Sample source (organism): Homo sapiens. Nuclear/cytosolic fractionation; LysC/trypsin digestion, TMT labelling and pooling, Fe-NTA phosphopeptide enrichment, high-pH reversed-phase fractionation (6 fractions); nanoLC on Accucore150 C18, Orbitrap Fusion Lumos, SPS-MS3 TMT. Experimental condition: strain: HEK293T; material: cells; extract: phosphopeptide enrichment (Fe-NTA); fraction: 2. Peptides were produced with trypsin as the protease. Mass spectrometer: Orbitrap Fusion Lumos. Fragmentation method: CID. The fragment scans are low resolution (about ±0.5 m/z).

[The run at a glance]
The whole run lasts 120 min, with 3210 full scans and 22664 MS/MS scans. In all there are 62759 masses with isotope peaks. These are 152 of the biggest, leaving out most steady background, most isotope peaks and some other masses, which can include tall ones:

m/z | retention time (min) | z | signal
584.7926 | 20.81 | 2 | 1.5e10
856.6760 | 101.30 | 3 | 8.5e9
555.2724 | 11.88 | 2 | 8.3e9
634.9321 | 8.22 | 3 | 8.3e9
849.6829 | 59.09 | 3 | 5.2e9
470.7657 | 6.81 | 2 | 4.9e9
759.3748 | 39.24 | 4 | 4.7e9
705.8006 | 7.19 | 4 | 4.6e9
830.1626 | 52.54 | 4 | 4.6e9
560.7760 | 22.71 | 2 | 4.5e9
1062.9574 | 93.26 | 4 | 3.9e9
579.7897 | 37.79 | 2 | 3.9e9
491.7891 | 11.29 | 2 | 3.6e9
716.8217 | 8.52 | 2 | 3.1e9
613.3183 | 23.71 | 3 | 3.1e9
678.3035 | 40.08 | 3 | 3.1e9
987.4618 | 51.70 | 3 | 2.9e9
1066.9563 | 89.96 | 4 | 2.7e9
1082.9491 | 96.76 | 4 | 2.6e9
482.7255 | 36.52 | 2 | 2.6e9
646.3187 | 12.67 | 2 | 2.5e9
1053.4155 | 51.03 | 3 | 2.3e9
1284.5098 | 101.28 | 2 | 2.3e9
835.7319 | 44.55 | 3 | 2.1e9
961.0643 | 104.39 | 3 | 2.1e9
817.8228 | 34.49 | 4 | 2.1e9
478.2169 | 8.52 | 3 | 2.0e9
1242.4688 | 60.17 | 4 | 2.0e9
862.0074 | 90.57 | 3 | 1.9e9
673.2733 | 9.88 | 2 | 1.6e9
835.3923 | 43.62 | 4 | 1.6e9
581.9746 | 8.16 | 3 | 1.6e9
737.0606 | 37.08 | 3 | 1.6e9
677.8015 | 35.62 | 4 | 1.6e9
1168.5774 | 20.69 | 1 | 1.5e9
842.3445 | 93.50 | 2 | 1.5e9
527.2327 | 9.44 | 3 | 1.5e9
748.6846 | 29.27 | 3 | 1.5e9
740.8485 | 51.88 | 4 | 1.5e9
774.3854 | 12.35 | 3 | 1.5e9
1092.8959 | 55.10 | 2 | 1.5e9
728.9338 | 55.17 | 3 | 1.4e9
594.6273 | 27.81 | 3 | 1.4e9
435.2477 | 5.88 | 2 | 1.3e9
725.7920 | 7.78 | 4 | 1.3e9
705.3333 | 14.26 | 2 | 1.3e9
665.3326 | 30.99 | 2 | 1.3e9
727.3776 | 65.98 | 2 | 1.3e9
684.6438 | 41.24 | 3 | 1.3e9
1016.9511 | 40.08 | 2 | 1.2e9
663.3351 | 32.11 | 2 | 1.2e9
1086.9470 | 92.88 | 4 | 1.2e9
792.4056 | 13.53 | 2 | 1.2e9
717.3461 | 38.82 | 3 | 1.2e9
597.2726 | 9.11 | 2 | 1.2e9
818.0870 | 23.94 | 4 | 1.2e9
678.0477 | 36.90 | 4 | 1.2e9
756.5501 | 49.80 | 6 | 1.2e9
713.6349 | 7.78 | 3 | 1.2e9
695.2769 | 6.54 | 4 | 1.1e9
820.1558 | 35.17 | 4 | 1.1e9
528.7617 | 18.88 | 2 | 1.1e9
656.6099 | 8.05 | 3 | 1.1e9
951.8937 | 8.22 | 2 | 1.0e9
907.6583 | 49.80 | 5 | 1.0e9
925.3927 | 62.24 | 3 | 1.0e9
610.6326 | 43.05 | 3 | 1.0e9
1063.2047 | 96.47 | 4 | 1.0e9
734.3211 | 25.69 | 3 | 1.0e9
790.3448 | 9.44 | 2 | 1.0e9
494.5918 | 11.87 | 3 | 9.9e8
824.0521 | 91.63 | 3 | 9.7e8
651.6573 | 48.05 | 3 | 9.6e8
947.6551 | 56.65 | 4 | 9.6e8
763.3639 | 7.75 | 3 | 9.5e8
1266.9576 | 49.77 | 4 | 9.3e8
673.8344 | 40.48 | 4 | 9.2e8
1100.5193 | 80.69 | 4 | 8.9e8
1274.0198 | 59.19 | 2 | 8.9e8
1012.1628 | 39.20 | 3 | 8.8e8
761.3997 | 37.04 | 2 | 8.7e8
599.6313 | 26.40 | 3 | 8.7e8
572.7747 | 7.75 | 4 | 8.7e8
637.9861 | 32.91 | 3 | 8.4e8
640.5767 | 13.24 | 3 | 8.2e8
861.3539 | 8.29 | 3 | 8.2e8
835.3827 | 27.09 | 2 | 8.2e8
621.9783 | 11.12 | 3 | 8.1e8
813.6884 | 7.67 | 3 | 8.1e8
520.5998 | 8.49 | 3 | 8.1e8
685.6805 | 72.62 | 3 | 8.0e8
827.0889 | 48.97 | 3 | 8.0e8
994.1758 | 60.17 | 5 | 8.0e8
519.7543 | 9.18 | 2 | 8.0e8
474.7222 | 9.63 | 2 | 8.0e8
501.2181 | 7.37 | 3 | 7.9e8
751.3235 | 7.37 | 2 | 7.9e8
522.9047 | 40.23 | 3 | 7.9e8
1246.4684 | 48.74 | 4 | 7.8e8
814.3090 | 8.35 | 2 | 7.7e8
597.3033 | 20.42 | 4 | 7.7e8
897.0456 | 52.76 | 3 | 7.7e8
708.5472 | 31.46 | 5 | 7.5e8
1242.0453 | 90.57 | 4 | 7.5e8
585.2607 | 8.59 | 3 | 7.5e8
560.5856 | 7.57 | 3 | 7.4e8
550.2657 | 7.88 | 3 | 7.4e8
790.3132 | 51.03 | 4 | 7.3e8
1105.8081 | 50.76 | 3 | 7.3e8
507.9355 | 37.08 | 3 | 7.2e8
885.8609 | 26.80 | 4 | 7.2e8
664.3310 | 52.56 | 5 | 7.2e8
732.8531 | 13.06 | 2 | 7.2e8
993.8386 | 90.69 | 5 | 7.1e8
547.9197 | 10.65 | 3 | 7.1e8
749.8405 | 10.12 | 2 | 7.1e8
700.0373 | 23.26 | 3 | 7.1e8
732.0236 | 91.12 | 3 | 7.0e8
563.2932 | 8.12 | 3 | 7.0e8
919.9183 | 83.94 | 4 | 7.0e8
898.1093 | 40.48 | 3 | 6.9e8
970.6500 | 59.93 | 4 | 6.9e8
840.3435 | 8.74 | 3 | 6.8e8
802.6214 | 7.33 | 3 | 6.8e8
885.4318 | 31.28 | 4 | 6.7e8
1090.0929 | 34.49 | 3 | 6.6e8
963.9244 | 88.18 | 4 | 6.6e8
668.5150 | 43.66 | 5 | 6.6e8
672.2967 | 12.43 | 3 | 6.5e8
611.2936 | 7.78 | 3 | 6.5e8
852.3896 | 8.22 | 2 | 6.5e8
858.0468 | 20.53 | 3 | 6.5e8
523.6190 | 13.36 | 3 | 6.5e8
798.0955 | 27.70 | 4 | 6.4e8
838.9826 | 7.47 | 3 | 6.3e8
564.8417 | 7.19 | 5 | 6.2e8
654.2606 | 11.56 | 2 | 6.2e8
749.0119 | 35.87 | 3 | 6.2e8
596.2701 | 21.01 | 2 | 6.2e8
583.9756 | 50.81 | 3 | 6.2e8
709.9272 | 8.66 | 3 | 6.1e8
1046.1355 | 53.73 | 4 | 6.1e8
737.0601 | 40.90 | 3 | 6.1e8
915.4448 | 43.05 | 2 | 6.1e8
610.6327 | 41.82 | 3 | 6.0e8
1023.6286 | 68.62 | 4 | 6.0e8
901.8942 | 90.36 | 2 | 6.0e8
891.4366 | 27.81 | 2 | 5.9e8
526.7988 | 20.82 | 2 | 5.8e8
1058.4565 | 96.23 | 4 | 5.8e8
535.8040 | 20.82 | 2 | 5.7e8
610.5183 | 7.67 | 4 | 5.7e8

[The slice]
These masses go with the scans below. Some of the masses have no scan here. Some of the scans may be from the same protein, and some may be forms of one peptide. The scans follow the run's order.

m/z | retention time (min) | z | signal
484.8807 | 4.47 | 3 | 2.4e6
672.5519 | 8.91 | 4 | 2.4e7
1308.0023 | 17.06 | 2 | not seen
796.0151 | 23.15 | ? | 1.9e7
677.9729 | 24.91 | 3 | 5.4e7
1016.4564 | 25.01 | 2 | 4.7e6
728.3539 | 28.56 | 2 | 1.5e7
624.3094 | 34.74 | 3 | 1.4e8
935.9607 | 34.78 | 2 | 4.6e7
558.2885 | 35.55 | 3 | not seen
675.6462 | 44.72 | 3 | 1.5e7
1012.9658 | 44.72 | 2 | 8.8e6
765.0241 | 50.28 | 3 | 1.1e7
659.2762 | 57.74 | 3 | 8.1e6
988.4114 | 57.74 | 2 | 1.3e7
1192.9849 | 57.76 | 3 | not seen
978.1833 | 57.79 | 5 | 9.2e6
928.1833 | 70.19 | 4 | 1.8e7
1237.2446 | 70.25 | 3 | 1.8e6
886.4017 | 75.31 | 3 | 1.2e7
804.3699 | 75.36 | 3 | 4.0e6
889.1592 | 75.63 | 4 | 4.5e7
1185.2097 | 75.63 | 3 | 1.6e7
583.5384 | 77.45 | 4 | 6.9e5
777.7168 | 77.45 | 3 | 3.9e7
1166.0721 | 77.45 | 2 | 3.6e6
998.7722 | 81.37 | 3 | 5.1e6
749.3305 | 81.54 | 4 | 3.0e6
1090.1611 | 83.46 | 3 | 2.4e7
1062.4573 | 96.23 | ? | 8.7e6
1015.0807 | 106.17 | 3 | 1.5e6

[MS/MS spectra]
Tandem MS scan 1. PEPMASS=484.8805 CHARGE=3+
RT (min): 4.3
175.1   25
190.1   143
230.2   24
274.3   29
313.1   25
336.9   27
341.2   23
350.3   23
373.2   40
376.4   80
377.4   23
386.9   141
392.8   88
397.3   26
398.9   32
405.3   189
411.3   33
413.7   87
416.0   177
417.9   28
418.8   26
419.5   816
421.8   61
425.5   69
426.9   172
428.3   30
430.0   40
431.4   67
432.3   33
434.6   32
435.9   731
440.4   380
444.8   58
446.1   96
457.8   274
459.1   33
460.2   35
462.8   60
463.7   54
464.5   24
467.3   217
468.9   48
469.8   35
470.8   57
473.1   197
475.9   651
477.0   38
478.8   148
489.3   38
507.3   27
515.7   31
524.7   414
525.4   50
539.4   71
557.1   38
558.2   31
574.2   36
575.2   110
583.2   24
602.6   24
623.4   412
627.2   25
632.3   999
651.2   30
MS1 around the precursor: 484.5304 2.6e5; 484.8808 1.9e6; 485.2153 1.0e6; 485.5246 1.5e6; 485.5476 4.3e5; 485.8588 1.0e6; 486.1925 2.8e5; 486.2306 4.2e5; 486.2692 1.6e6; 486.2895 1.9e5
Best hit: (ac)-M(ox)NTAPSRPS(ph)PTR [55%]; alternatively (ac)-M(ox)NTAPS(ph)RPSPTR [40%]
The doubt is over which residue is modified.
What each peak is (top candidate):
175.1 y1
190.1 b1
373.2 y3
405.3 b3
440.4 y8-H3PO4++ or y7++
475.9 y9-H3PO4++ or b4
524.7 y9++
575.2 y10++
632.3 y11++

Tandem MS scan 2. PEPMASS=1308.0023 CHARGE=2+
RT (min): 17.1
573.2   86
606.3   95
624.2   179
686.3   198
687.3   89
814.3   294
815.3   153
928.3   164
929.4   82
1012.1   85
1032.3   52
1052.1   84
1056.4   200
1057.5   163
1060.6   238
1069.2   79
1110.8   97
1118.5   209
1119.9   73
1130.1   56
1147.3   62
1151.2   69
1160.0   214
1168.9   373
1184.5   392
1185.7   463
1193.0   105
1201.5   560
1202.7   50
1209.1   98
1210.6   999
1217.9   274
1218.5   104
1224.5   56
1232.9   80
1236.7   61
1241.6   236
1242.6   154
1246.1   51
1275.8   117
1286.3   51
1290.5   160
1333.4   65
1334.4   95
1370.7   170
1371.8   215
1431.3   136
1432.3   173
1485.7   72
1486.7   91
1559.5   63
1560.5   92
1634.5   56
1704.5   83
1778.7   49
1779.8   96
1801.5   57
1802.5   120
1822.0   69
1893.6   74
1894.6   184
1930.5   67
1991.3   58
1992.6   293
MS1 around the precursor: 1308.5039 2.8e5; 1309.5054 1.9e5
Best hit: (tmt)-QSQIQNQQGEDS(ph)GS(ph)DPEDTY [80%]; alternatively (tmt)-QSQIQNQQGEDSGS(ph)DPEDT(ph)Y [10%]; alternatively (tmt)-QSQIQNQQGEDS(ph)GSDPEDT(ph)Y [5%]
The doubt is over which residue is modified.
What each peak is (top candidate):
573.2 b3
606.3 y5-H2O
624.2 y5
686.3 b4
687.3 b4 iso1
814.3 b5
815.3 b5 iso1
928.3 b6
929.4 b6 iso1
1032.3 y9-H3PO4
1056.4 b7
1057.5 b7 iso1
1130.1 y9
1147.3 y10-H3PO4
1184.5 b8
1224.5 b9-NH3
1241.6 b9
1242.6 b9 iso1
1333.4 y12-H3PO4
1370.7 b10
1431.3 y12
1485.7 b11
1559.5 y13
1634.5 b12-H2O
1778.7 b14-H3PO4
1801.5 y15
1893.6 b15-H3PO4

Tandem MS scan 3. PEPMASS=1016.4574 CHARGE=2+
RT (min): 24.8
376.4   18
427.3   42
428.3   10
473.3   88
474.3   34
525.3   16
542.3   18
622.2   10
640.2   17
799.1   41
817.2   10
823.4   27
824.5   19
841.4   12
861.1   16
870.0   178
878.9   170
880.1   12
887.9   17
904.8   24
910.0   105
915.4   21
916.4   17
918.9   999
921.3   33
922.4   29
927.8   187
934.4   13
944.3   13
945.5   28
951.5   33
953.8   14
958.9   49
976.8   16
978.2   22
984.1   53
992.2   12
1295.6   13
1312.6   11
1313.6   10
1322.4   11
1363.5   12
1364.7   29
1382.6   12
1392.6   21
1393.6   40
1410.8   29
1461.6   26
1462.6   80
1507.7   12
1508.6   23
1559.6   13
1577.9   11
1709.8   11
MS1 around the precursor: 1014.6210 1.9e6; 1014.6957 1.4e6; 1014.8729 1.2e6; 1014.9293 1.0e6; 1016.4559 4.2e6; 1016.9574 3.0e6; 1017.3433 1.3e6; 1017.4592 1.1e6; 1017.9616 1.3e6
Best hit: (tmt)-QS(ph)PGHQS(ph)PLAS(ph)PK(tmt) [98%]
What each peak is:
427.3 b2-H3PO4
428.3 b2-H3PO4 iso1
473.3 y2
474.3 y2 iso1
542.3 y3-H3PO4
799.1 b5-NH3
823.4 y6-H3PO4
921.3 y6
1312.6 y10-H3PO4
1313.6 y10-H3PO4 iso1
1364.7 a10
1393.6 y10-NH3
1410.8 y10
1461.6 b11-H3PO4
1559.6 b11

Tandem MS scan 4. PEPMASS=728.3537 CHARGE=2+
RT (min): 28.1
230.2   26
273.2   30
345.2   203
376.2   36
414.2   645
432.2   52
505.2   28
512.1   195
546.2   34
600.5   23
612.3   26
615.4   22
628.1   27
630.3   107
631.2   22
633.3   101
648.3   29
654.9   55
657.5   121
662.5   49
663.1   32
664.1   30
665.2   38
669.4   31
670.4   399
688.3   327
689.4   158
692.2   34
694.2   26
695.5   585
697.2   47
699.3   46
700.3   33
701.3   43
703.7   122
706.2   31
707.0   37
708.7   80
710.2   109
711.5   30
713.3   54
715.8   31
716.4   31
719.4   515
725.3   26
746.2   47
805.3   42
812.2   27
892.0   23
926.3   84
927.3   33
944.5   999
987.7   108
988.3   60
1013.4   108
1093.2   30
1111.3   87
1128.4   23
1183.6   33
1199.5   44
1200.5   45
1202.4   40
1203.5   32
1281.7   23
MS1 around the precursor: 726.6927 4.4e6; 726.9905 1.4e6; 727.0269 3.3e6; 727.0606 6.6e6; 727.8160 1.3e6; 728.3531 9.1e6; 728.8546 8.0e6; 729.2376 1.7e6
Best hit: (tmt)-DS(ph)PTLSNSGIR [99%]
What each peak is:
345.2 y3 or b1
414.2 b2-H3PO4
432.2 y4
512.1 b2
546.2 y5
612.3 b4-H3PO4
633.3 y6
692.2 b4-H2O
710.2 b4
719.4 prec-H2O++
725.3 b5-H3PO4
805.3 b5-H2O
812.2 b6-H3PO4
926.3 b7-H3PO4
927.3 b7-H3PO4 iso1
944.5 y9
1013.4 b8-H3PO4 or y10-H3PO4
1111.3 b8 or y10
1183.6 b10-H3PO4

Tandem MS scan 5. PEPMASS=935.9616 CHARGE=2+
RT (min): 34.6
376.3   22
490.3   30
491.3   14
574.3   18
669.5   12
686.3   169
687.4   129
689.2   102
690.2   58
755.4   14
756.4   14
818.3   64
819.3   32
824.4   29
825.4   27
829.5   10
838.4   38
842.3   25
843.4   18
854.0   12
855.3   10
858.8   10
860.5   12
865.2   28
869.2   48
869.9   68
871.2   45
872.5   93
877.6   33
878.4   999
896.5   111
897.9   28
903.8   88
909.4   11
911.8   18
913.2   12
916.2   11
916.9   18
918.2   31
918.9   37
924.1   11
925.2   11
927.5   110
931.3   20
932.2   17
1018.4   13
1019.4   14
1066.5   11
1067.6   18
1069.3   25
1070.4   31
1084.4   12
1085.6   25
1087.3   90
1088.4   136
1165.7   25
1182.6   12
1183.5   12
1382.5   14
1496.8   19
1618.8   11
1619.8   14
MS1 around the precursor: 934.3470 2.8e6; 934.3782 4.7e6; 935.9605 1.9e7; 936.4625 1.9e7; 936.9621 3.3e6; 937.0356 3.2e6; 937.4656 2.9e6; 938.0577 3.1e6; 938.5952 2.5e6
Best hit: (tmt)-SQEDEISS(ph)PVNK(tmt) [95%]
What each peak is:
376.3 y1
490.3 y2
686.3 y4
689.2 b4
690.2 b4 iso1
755.4 y5-H3PO4
818.3 b5
819.3 b5 iso1
842.3 y6-H3PO4
931.3 b6
1087.3 b8-H3PO4
1165.7 y8-NH3

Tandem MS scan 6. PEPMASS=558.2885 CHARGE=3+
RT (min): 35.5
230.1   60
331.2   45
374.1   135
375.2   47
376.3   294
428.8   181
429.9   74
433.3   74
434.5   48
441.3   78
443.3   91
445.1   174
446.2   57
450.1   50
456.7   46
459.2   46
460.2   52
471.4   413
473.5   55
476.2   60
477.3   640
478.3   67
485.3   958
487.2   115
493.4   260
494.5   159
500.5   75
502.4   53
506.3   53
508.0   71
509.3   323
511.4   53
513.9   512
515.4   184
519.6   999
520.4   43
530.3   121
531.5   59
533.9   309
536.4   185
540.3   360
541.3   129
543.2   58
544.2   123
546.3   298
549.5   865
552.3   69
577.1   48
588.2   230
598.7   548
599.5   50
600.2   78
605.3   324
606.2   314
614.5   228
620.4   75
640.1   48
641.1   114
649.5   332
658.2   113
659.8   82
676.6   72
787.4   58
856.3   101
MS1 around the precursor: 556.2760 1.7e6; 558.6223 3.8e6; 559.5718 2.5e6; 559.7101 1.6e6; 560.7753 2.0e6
Best hit: (tmt)-NVSQES(ph)LETK(tmt) [98%]
What each peak is:
376.3 y1
428.8 b6-H3PO4++
443.3 b2
460.2 y2-NH3
477.3 y2
478.3 y2 iso1
485.3 b7-H3PO4++
502.4 a3
530.3 b3
588.2 y3-H2O
598.7 b8++
600.2 b9-H3PO4++
649.5 b9++
658.2 b4
787.4 b5

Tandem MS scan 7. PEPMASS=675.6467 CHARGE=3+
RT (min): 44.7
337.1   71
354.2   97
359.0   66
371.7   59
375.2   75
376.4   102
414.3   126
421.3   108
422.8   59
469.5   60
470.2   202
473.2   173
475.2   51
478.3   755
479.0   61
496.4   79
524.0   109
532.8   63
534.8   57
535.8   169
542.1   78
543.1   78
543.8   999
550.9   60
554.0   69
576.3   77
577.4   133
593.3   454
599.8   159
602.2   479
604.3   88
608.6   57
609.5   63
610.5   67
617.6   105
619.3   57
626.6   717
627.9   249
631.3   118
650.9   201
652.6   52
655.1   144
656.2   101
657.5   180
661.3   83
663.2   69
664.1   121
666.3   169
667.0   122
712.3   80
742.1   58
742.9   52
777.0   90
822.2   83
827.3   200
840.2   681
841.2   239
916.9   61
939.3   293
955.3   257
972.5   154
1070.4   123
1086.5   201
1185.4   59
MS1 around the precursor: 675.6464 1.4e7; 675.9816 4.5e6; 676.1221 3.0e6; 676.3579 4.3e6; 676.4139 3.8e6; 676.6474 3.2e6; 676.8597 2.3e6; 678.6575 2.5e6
Best hit: (tmt)-ENEPQQMVS(ph)PSNSLR [95%]
What each peak is:
337.1 y6++
359.0 b1
371.7 y7-H3PO4++
375.2 y3
414.3 b5++
421.3 y8-H3PO4++
470.2 y8++
473.2 b2
478.3 b6++
534.8 b7-H2O++
535.8 y9++
543.8 b7++
550.9 y10-H3PO4++
576.3 y5
593.3 b8++
599.8 y10++
602.2 b3
627.9 b9-H3PO4++
663.2 y12-H3PO4++
664.1 y11++
712.3 y12++
777.0 y13++ or b12-H3PO4++
827.3 b5
840.2 y7
841.2 y7 iso1
916.9 b14-H2O++
939.3 y8
955.3 b6
972.5 y9-H3PO4
1070.4 y9
1086.5 b7
1185.4 b8

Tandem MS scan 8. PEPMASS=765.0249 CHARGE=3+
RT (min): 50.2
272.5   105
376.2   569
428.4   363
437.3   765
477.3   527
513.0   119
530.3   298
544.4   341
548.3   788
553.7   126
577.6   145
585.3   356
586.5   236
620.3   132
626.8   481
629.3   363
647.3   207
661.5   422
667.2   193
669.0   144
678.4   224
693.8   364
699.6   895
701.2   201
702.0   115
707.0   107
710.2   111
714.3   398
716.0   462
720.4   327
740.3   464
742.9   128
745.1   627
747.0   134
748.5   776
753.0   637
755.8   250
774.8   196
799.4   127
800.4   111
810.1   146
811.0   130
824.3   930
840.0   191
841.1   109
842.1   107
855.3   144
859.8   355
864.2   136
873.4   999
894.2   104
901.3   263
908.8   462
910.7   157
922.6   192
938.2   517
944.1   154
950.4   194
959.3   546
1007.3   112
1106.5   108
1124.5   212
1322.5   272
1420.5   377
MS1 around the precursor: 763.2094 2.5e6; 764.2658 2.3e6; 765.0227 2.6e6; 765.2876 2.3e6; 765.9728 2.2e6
Best hit: (tmt)-AET(ph)PTESVS(ph)EPEVATK(tmt) [65%]; alternatively (tmt)-AET(ph)PTES(ph)VSEPEVATK(tmt) [30%]
The doubt is over which residue is modified.
What each peak is (top candidate):
376.2 y1
437.3 y6++
477.3 y2
530.3 y3-H2O
548.3 y3
553.7 b8-H2O++
585.3 y8++
647.3 y4
678.4 y10++
693.8 y11-H3PO4++
710.2 b11-H3PO4++
742.9 y11++
774.8 b12-H3PO4++
824.3 b12++ or b13-H3PO4++
859.8 b14-H3PO4++
873.4 y6 or b13++
908.8 b14++
910.7 b15-H3PO4++
938.2 b6
950.4 b15-H2O++
959.3 b15++
1007.3 b7-H2O
1124.5 b8
1322.5 b10-H3PO4
1420.5 b10

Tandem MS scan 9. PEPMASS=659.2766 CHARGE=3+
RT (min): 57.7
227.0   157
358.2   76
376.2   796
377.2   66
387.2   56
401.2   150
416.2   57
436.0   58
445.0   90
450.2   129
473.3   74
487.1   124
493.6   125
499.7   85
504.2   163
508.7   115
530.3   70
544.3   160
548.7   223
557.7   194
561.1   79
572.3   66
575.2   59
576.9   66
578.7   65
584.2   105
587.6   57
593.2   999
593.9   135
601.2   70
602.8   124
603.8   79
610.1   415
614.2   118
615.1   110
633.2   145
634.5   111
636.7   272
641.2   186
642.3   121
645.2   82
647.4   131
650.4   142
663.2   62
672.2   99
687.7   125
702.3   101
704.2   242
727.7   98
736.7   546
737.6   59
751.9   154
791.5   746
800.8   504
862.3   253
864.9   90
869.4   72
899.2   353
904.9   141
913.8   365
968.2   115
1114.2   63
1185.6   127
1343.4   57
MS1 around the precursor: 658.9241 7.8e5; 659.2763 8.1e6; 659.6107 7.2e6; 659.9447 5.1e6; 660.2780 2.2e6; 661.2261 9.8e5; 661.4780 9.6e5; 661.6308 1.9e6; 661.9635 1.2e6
Best hit: (tmt)-FES(ph)PESQASAEQPEM [99%]
What each peak is:
358.2 y3-H2O
376.2 y3
387.2 y7-H2O++
487.1 y4-NH3
504.2 y4
508.7 b7-H3PO4++
530.3 y10-H2O++
544.3 b8-H3PO4++
548.7 b7-H2O++
557.7 b7++
575.2 b3-H3PO4
584.2 b8-H2O++
593.2 b8++
633.2 y5
636.7 b9++
645.2 a3
663.2 b10-H2O++
672.2 b10++ or b4-H3PO4
687.7 b11-H3PO4++
704.2 y6
727.7 b11-H2O++
736.7 b11++
751.9 b12-H3PO4++
800.8 b12++
862.3 y8
864.9 b14-H3PO4++
899.2 b5
904.9 b14-H2O++
913.8 b14++
1114.2 b7
1185.6 b8
1343.4 b10

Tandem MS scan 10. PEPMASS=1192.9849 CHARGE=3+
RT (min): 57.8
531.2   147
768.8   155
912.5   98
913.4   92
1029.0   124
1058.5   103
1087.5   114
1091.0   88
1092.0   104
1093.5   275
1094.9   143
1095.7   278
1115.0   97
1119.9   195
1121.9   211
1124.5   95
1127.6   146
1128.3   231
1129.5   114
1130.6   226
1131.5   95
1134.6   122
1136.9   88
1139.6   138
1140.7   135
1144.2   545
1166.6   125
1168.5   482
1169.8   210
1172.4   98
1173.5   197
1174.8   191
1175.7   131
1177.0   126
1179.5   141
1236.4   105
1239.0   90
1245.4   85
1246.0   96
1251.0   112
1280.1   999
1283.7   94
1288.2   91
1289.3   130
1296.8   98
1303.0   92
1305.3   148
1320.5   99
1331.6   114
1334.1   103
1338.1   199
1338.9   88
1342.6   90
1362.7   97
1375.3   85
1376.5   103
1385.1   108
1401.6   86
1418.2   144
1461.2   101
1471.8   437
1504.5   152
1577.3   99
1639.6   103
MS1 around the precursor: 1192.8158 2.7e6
Best hit: not identified

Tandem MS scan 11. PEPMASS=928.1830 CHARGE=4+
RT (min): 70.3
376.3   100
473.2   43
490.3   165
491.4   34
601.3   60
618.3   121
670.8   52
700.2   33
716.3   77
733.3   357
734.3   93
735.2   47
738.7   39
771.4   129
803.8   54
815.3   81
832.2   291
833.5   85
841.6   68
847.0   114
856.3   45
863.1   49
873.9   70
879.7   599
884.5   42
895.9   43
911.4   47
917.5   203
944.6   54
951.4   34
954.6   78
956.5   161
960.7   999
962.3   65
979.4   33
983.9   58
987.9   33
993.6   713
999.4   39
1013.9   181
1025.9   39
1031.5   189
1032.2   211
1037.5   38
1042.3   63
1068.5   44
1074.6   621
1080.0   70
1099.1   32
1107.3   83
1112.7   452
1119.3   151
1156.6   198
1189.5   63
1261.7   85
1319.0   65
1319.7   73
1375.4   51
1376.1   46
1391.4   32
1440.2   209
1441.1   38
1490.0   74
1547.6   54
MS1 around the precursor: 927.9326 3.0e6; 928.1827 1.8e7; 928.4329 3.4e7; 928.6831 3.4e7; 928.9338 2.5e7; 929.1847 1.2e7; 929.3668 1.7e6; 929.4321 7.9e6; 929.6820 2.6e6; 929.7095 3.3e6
Best hit: (tmt)-REREES(ph)EDELEEANGNNPIDIEVDQNK(tmt) [99%]
What each peak is:
376.3 y1
473.2 y2-NH3
490.3 y2
491.4 y2 iso1
601.3 y3-NH3
618.3 y3
670.8 b8++
716.3 y4-NH3
733.3 y4
734.3 y4 iso1
815.3 y5-NH3
832.2 y5
847.0 b20-H3PO4+++
856.3 b11++
879.7 b20+++
956.5 b13++
1031.5 b24+++
1074.6 y7
1099.1 b16++
1107.3 b17-H3PO4++
1189.5 y8

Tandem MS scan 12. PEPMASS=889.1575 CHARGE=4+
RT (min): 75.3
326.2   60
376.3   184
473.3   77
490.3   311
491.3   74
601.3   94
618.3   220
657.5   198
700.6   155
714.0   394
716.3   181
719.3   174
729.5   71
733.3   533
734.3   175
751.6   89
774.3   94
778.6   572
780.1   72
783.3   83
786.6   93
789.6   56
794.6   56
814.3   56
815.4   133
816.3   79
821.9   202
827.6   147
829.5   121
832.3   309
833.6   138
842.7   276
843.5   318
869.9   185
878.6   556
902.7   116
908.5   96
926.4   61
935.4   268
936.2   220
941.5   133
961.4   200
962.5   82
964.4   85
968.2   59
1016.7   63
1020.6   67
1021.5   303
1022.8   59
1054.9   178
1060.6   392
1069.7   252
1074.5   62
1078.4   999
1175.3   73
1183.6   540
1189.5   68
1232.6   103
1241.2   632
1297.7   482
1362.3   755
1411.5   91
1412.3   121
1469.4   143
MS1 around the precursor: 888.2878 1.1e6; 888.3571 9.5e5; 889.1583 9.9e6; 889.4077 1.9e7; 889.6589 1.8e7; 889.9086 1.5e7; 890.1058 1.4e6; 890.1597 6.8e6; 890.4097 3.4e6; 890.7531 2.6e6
Compared with scan 11, this peptide measures about 156.10 Da lighter. Shared peaks include that scan's y1, y2, y3, y4, y5, y7 and y8. Moved by the same mass, divided by the ion's charge: that scan's b11++ to 778.6 (b10++ here), b13++ to 878.6 (b12++ here).
Best hit: (tmt)-EREES(ph)EDELEEANGNNPIDIEVDQNK(tmt) [99%]
What each peak is:
376.3 y1
473.3 y2-NH3
490.3 y2
491.3 y2 iso1
601.3 y3-NH3
618.3 y3
657.5 b8++
700.6 y10++
714.0 b9++
716.3 y4-NH3
729.5 b10-H3PO4++
733.3 y4
734.3 y4 iso1
778.6 b10++
815.4 y5-NH3
816.3 y5-NH3 iso1
829.5 b12-H3PO4++
832.3 y5
842.7 b11++ or y13++
878.6 b12++
935.4 b13++ or y15++
961.4 y6
962.5 y6 iso1
964.4 b14++
1074.5 y7
1189.5 y8
1362.3 b22-H3PO4++
1411.5 b22++

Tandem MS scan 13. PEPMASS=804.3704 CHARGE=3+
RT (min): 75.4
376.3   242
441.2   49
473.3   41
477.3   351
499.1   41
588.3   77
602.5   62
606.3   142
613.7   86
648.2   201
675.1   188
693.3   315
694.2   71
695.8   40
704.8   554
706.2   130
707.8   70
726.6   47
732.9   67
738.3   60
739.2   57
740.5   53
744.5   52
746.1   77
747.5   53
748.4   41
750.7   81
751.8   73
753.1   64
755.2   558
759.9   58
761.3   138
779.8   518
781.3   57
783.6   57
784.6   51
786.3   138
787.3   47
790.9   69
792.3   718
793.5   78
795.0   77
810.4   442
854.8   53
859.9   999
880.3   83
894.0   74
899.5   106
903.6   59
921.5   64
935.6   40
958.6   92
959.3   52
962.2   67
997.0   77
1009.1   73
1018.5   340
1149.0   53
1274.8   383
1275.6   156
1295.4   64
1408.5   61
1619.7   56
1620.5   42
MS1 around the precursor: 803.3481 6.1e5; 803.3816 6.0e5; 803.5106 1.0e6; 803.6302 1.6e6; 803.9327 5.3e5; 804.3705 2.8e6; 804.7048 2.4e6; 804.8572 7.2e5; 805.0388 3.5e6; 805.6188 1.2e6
Best hit: (tmt)-EDNDT(ph)INDS(ph)LIVSETK(tmt) [99%]
What each peak is:
376.3 y1
477.3 y2
606.3 y3
613.7 b8++
648.2 b9-H3PO4++
675.1 a4 or y4-H2O
693.3 y4
694.2 y4 iso1
704.8 b10-H3PO4++
707.8 y10++
761.3 b11-H3PO4++
786.3 b5-H3PO4
787.3 b5-H3PO4 iso1
792.3 y5
793.5 y5 iso1
810.4 b11++
859.9 b12++
899.5 b6-H3PO4
1018.5 y7 or b15++
1295.4 b9-H3PO4
1408.5 b10-H3PO4
1619.7 b11

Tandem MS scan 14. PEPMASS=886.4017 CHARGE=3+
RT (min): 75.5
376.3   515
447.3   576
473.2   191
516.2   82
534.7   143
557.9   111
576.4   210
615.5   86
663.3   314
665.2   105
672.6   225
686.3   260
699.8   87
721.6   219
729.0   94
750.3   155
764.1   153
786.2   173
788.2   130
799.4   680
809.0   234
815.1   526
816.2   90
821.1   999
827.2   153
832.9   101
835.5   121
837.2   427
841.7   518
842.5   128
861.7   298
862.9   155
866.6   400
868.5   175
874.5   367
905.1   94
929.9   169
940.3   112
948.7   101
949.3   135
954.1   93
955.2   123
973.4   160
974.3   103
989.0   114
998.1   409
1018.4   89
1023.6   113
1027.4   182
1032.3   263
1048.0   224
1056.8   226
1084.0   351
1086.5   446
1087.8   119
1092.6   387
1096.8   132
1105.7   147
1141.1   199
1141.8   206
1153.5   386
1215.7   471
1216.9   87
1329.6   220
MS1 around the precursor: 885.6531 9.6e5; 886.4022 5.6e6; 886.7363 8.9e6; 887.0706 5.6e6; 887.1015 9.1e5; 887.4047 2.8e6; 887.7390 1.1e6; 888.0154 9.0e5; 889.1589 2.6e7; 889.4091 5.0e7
Best hit: (tmt)-ASQGLLSSIENS(ph)ES(ph)DSSEAK(tmt) [75%]; alternatively (tmt)-ASQGLLSSIENS(ph)ESDS(ph)SEAK(tmt) [20%]
The doubt is over which residue is modified.
What each peak is (top candidate):
376.3 y1
447.3 y2
516.2 b3
576.4 y3
663.3 y4
686.3 b5
699.8 b12-H3PO4++
721.6 y10++
750.3 y5
786.2 y11++
799.4 b6
868.5 b7-H2O
929.9 y14++
973.4 b8
974.3 b8 iso1
989.0 b16-H2O++
998.1 b16++
1032.3 y7
1086.5 b9
1092.6 b19-H3PO4++
1215.7 b10

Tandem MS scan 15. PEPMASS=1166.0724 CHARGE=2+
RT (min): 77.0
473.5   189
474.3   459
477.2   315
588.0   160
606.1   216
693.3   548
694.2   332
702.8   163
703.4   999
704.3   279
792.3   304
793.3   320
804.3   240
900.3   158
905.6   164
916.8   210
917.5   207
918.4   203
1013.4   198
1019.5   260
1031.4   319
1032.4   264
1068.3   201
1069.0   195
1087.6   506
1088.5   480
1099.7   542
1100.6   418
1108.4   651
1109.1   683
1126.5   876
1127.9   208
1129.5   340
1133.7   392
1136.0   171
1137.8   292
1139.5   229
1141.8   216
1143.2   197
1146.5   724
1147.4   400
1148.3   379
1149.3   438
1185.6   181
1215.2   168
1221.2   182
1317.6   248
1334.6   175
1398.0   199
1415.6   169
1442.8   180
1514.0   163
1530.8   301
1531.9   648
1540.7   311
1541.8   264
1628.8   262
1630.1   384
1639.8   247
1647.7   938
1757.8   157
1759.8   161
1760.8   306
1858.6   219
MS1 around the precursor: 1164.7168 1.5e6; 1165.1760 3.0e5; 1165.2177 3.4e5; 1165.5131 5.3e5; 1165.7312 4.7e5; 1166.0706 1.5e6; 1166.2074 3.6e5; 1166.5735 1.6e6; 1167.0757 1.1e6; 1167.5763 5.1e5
Against scan 13, this peptide measures about 79.96 Da lighter. The peaks in common include scan 13's y2, y3, y4 and y5.
Best hit: (tmt)-EDNDTINDS(ph)LIVSETK(tmt) [99%]
What each peak is:
474.3 b2
477.2 y2
588.0 b3
606.1 y3
693.3 y4
703.4 b4
704.3 b4 iso1
792.3 y5
804.3 b5
900.3 b6-NH3
905.6 y6
917.5 b6
1013.4 b7-H2O
1031.4 b7
1032.4 b7 iso1
1087.6 y8-H3PO4
1146.5 b8
1147.4 b8 iso1
1185.6 y8
1530.8 y12-H3PO4
1540.7 b12-H3PO4
1541.8 b12-H3PO4 iso1
1628.8 y12
1759.8 y14-H3PO4

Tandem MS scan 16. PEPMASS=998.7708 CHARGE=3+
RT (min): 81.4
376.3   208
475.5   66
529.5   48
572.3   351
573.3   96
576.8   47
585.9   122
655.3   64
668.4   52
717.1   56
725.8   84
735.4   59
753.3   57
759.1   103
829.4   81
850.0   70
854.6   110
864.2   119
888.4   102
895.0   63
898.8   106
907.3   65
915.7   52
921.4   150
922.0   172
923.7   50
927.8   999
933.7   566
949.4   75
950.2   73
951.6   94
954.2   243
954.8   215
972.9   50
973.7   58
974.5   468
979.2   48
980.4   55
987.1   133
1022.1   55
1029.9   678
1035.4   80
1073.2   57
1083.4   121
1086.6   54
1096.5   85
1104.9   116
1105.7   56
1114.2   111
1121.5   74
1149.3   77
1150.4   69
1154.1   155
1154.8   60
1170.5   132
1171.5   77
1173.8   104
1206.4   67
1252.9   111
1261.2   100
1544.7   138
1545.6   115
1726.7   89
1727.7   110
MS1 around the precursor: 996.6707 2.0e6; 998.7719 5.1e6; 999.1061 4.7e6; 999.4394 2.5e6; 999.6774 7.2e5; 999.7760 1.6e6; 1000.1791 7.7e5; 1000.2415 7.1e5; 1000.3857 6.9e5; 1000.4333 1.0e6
Best hit: (tmt)-EVATEEFNS(ph)DIS(ph)LSDNTT(ph)PVK(tmt) [85%]; alternatively (tmt)-EVATEEFNS(ph)DISLS(ph)DNTT(ph)PVK(tmt) [10%]
The doubt is over which residue is modified.
What each peak is (top candidate):
376.3 y1
475.5 y2
529.5 b3
572.3 y3
573.3 y3 iso1
585.9 y8++
655.3 y4-H3PO4
725.8 y10++
735.4 y4-H2O
753.3 y4
854.6 y5
864.2 b13-H3PO4++
888.4 b6
907.3 b14-H3PO4++
923.7 y13++
980.4 y14++
1022.1 b16-H3PO4++
1035.4 b7
1083.4 y7
1170.5 y8
1171.5 y8 iso1
1261.2 b20-H3PO4++
1544.7 b11
1545.6 b11 iso1
1726.7 b13-H3PO4
1727.7 b13-H3PO4 iso1

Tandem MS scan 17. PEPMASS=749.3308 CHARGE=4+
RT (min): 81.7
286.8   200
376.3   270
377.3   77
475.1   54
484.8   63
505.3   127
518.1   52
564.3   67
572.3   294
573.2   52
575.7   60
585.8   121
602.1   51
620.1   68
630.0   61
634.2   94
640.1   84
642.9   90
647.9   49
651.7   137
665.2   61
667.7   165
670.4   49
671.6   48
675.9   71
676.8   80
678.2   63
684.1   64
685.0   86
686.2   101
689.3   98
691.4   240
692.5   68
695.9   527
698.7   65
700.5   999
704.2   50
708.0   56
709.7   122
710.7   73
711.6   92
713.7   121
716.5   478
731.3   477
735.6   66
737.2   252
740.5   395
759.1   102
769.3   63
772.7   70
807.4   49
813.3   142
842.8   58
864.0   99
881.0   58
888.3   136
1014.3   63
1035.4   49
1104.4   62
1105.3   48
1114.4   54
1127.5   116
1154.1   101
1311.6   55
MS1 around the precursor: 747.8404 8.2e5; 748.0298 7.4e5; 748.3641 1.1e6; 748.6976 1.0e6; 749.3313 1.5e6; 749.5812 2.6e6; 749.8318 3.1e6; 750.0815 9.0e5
Same neutral mass as scan 16, at another charge and at about the same time. Recurring here: scan 16's b6, b7, y1, y2, y3 and y8++.
Best hit: (tmt)-EVATEEFNS(ph)DIS(ph)LSDNTT(ph)PVK(tmt) [85%]; alternatively (tmt)-EVATEEFNS(ph)DIS(ph)LSDNT(ph)TPVK(tmt) [5%]
The doubt is over which residue is modified.
What each peak is (top candidate):
286.8 y3++
376.3 y1
475.1 y2
484.8 y6++
572.3 y3
573.2 y3 iso1
585.8 y8++
667.7 b10-H3PO4++
676.8 y10-H3PO4++
716.5 b10++
731.3 a5
759.1 b5
772.7 b11++
807.4 b12-H3PO4++
864.0 b13-H3PO4++
888.3 b6
1035.4 b7

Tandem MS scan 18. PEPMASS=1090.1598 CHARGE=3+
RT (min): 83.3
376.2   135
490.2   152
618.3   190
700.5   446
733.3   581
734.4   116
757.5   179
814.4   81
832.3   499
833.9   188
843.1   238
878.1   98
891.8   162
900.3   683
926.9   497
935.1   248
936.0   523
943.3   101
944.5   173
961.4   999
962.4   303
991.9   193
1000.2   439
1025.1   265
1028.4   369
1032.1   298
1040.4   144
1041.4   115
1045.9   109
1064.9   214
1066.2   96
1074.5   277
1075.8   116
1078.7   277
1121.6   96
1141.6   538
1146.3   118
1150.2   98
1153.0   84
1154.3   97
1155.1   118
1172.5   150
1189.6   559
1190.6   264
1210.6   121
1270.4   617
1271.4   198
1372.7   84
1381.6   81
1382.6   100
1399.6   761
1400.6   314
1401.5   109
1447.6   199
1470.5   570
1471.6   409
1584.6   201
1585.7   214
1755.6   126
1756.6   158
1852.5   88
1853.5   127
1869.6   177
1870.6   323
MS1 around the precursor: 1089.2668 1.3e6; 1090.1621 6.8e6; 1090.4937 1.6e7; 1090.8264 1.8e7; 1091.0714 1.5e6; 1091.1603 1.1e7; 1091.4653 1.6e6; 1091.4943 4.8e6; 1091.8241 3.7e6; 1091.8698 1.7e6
Compared with scan 12, the neutral mass is about 285.14 Da lighter. The peaks in common include scan 12's y1, y2, y3, y4, y5, y6, y7 and y8.
Best hit: (tmt)-EES(ph)EDELEEANGNNPIDIEVDQNK(tmt) [99%]
What each peak is:
376.2 y1
490.2 y2
618.3 y3
733.3 y4
734.4 y4 iso1
757.5 y11++
814.4 y12++ or y5-H2O
832.3 y5
833.9 y13-H2O++
843.1 y13++
878.1 b13++
900.3 y14++
936.0 y15++
943.3 y6-H2O
961.4 y6
962.4 y6 iso1
1000.2 y16++
1028.4 b6
1040.4 b16++
1064.9 y17++
1074.5 y7
1154.3 b18++
1172.5 y8-NH3
1189.6 y8
1190.6 y8 iso1
1270.4 b8
1271.4 b8 iso1
1382.6 y10-NH3 or y22-NH3++
1399.6 y10
1400.6 y10 iso1
1470.5 b10
1471.6 b10 iso1
1584.6 b11
1585.7 b11 iso1
1755.6 b13
1756.6 b13 iso1
1869.6 b14

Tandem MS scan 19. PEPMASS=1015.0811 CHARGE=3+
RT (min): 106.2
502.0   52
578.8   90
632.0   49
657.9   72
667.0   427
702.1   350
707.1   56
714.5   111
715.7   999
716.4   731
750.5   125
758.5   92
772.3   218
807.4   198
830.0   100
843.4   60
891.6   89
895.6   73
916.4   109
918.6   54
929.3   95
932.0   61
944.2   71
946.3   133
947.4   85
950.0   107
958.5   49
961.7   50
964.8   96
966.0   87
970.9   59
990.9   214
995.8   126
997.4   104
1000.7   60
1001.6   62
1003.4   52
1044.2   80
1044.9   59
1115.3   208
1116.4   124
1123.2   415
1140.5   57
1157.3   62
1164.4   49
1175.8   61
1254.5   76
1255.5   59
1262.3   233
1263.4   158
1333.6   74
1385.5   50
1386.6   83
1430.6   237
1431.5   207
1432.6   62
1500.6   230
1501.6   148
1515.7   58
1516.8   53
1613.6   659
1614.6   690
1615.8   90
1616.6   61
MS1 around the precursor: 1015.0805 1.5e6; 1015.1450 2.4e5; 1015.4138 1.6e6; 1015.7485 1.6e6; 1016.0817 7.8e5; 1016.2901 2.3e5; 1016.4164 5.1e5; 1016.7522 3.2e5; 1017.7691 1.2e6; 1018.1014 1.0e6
Best hit: (tmt)-LELEEDS(ph)EMDLPAFADS(ph)DDDLER [99%]
What each peak is:
578.8 b8-H3PO4++
632.0 y10++
667.0 y12-H3PO4++ or y11++
714.5 b4
715.7 y12++
758.5 b11-H3PO4++
772.3 y13++
830.0 y14++
843.4 b5
891.6 b13++
895.6 y15++
916.4 b14-H3PO4++
929.3 y7
946.3 y8-H3PO4
947.4 y8-H3PO4 iso1
958.5 b6
964.8 b14++
1000.7 b15++
1115.3 y9
1116.4 y9 iso1
1164.4 y10-H3PO4
1254.5 b8
1255.5 b8 iso1
1262.3 y10
1263.4 y10 iso1
1333.6 y11
1385.5 b9
1430.6 y12
1431.5 y12 iso1
1500.6 b10
1501.6 b10 iso1
1515.7 b11-H3PO4
1516.8 b11-H3PO4 iso1
1613.6 b11
1614.6 b11 iso1

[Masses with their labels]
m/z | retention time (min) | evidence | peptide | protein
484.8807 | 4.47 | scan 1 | (ac)-M(ox)NTAPSRPS(ph)PTR (site uncertain) | NCOA5
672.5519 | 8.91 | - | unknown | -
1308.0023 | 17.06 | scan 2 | (tmt)-QSQIQNQQGEDS(ph)GS(ph)DPEDTY (site uncertain) | LIG1
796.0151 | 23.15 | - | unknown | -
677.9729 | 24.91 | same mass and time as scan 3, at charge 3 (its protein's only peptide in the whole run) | (tmt)-QS(ph)PGHQS(ph)PLAS(ph)PK(tmt) | ZNF687 (rests on one peptide)
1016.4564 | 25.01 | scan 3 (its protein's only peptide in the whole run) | (tmt)-QS(ph)PGHQS(ph)PLAS(ph)PK(tmt) | ZNF687 (rests on one peptide)
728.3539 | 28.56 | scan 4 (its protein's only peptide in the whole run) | (tmt)-DS(ph)PTLSNSGIR | ATP13A1 (rests on one peptide)
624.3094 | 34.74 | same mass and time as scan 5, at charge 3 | (tmt)-SQEDEISS(ph)PVNK(tmt) | RIF1
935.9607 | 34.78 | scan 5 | (tmt)-SQEDEISS(ph)PVNK(tmt) | RIF1
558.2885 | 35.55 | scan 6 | (tmt)-NVSQES(ph)LETK(tmt) | RIF1
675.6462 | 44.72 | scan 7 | (tmt)-ENEPQQMVS(ph)PSNSLR | ZNF106
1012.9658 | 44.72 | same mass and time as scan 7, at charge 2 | (tmt)-ENEPQQMVS(ph)PSNSLR | ZNF106
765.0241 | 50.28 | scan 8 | (tmt)-AET(ph)PTESVS(ph)EPEVATK(tmt) (site uncertain) | LIG1
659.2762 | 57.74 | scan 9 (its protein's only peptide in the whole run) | (tmt)-FES(ph)PESQASAEQPEM | VPS26A (rests on one peptide)
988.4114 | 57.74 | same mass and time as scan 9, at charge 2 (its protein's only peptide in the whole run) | (tmt)-FES(ph)PESQASAEQPEM | VPS26A (rests on one peptide)
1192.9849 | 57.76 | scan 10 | unknown | -
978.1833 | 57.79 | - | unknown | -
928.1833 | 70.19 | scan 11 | (tmt)-REREES(ph)EDELEEANGNNPIDIEVDQNK(tmt) | RCOR1
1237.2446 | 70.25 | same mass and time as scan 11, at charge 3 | (tmt)-REREES(ph)EDELEEANGNNPIDIEVDQNK(tmt) | RCOR1
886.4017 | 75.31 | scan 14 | (tmt)-ASQGLLSSIENS(ph)ES(ph)DSSEAK(tmt) (site uncertain) | RIF1
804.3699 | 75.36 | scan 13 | (tmt)-EDNDT(ph)INDS(ph)LIVSETK(tmt) | RIF1
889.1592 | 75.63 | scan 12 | (tmt)-EREES(ph)EDELEEANGNNPIDIEVDQNK(tmt) | RCOR1
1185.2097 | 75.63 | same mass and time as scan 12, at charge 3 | (tmt)-EREES(ph)EDELEEANGNNPIDIEVDQNK(tmt) | RCOR1
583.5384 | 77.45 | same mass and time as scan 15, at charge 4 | (tmt)-EDNDTINDS(ph)LIVSETK(tmt) | RIF1
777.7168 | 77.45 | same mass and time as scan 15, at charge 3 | (tmt)-EDNDTINDS(ph)LIVSETK(tmt) | RIF1
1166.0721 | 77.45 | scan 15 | (tmt)-EDNDTINDS(ph)LIVSETK(tmt) | RIF1
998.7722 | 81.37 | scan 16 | (tmt)-EVATEEFNS(ph)DIS(ph)LSDNTT(ph)PVK(tmt) (site uncertain) | RIF1
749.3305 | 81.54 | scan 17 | (tmt)-EVATEEFNS(ph)DIS(ph)LSDNTT(ph)PVK(tmt) (site uncertain) | RIF1
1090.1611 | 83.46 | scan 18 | (tmt)-EES(ph)EDELEEANGNNPIDIEVDQNK(tmt) | RCOR1
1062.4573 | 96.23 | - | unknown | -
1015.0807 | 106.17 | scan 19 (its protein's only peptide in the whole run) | (tmt)-LELEEDS(ph)EMDLPAFADS(ph)DDDLER | BMS1 (rests on one peptide)

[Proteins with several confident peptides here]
- Scans 2 and 8: 2 peptides of DNA ligase 1 (LIG1, P18858). These scans cover residues 193-208 and 900-919 of its 919 residues.
- Scans 5, 6, 13, 14, 15, 16 and 17: 5 peptides of Telomere-associated protein RIF1 (RIF1, Q5UIP0). These scans cover residues 1541-1560, 1802-1817, 1871-1880, 1963-1983 and 2189-2200 of its 2472 residues.
- Scans 11, 12 and 18: 3 peptides of REST corepressor 1 (RCOR1, Q9UKL0). These scans cover residues 255-281 of its 485 residues.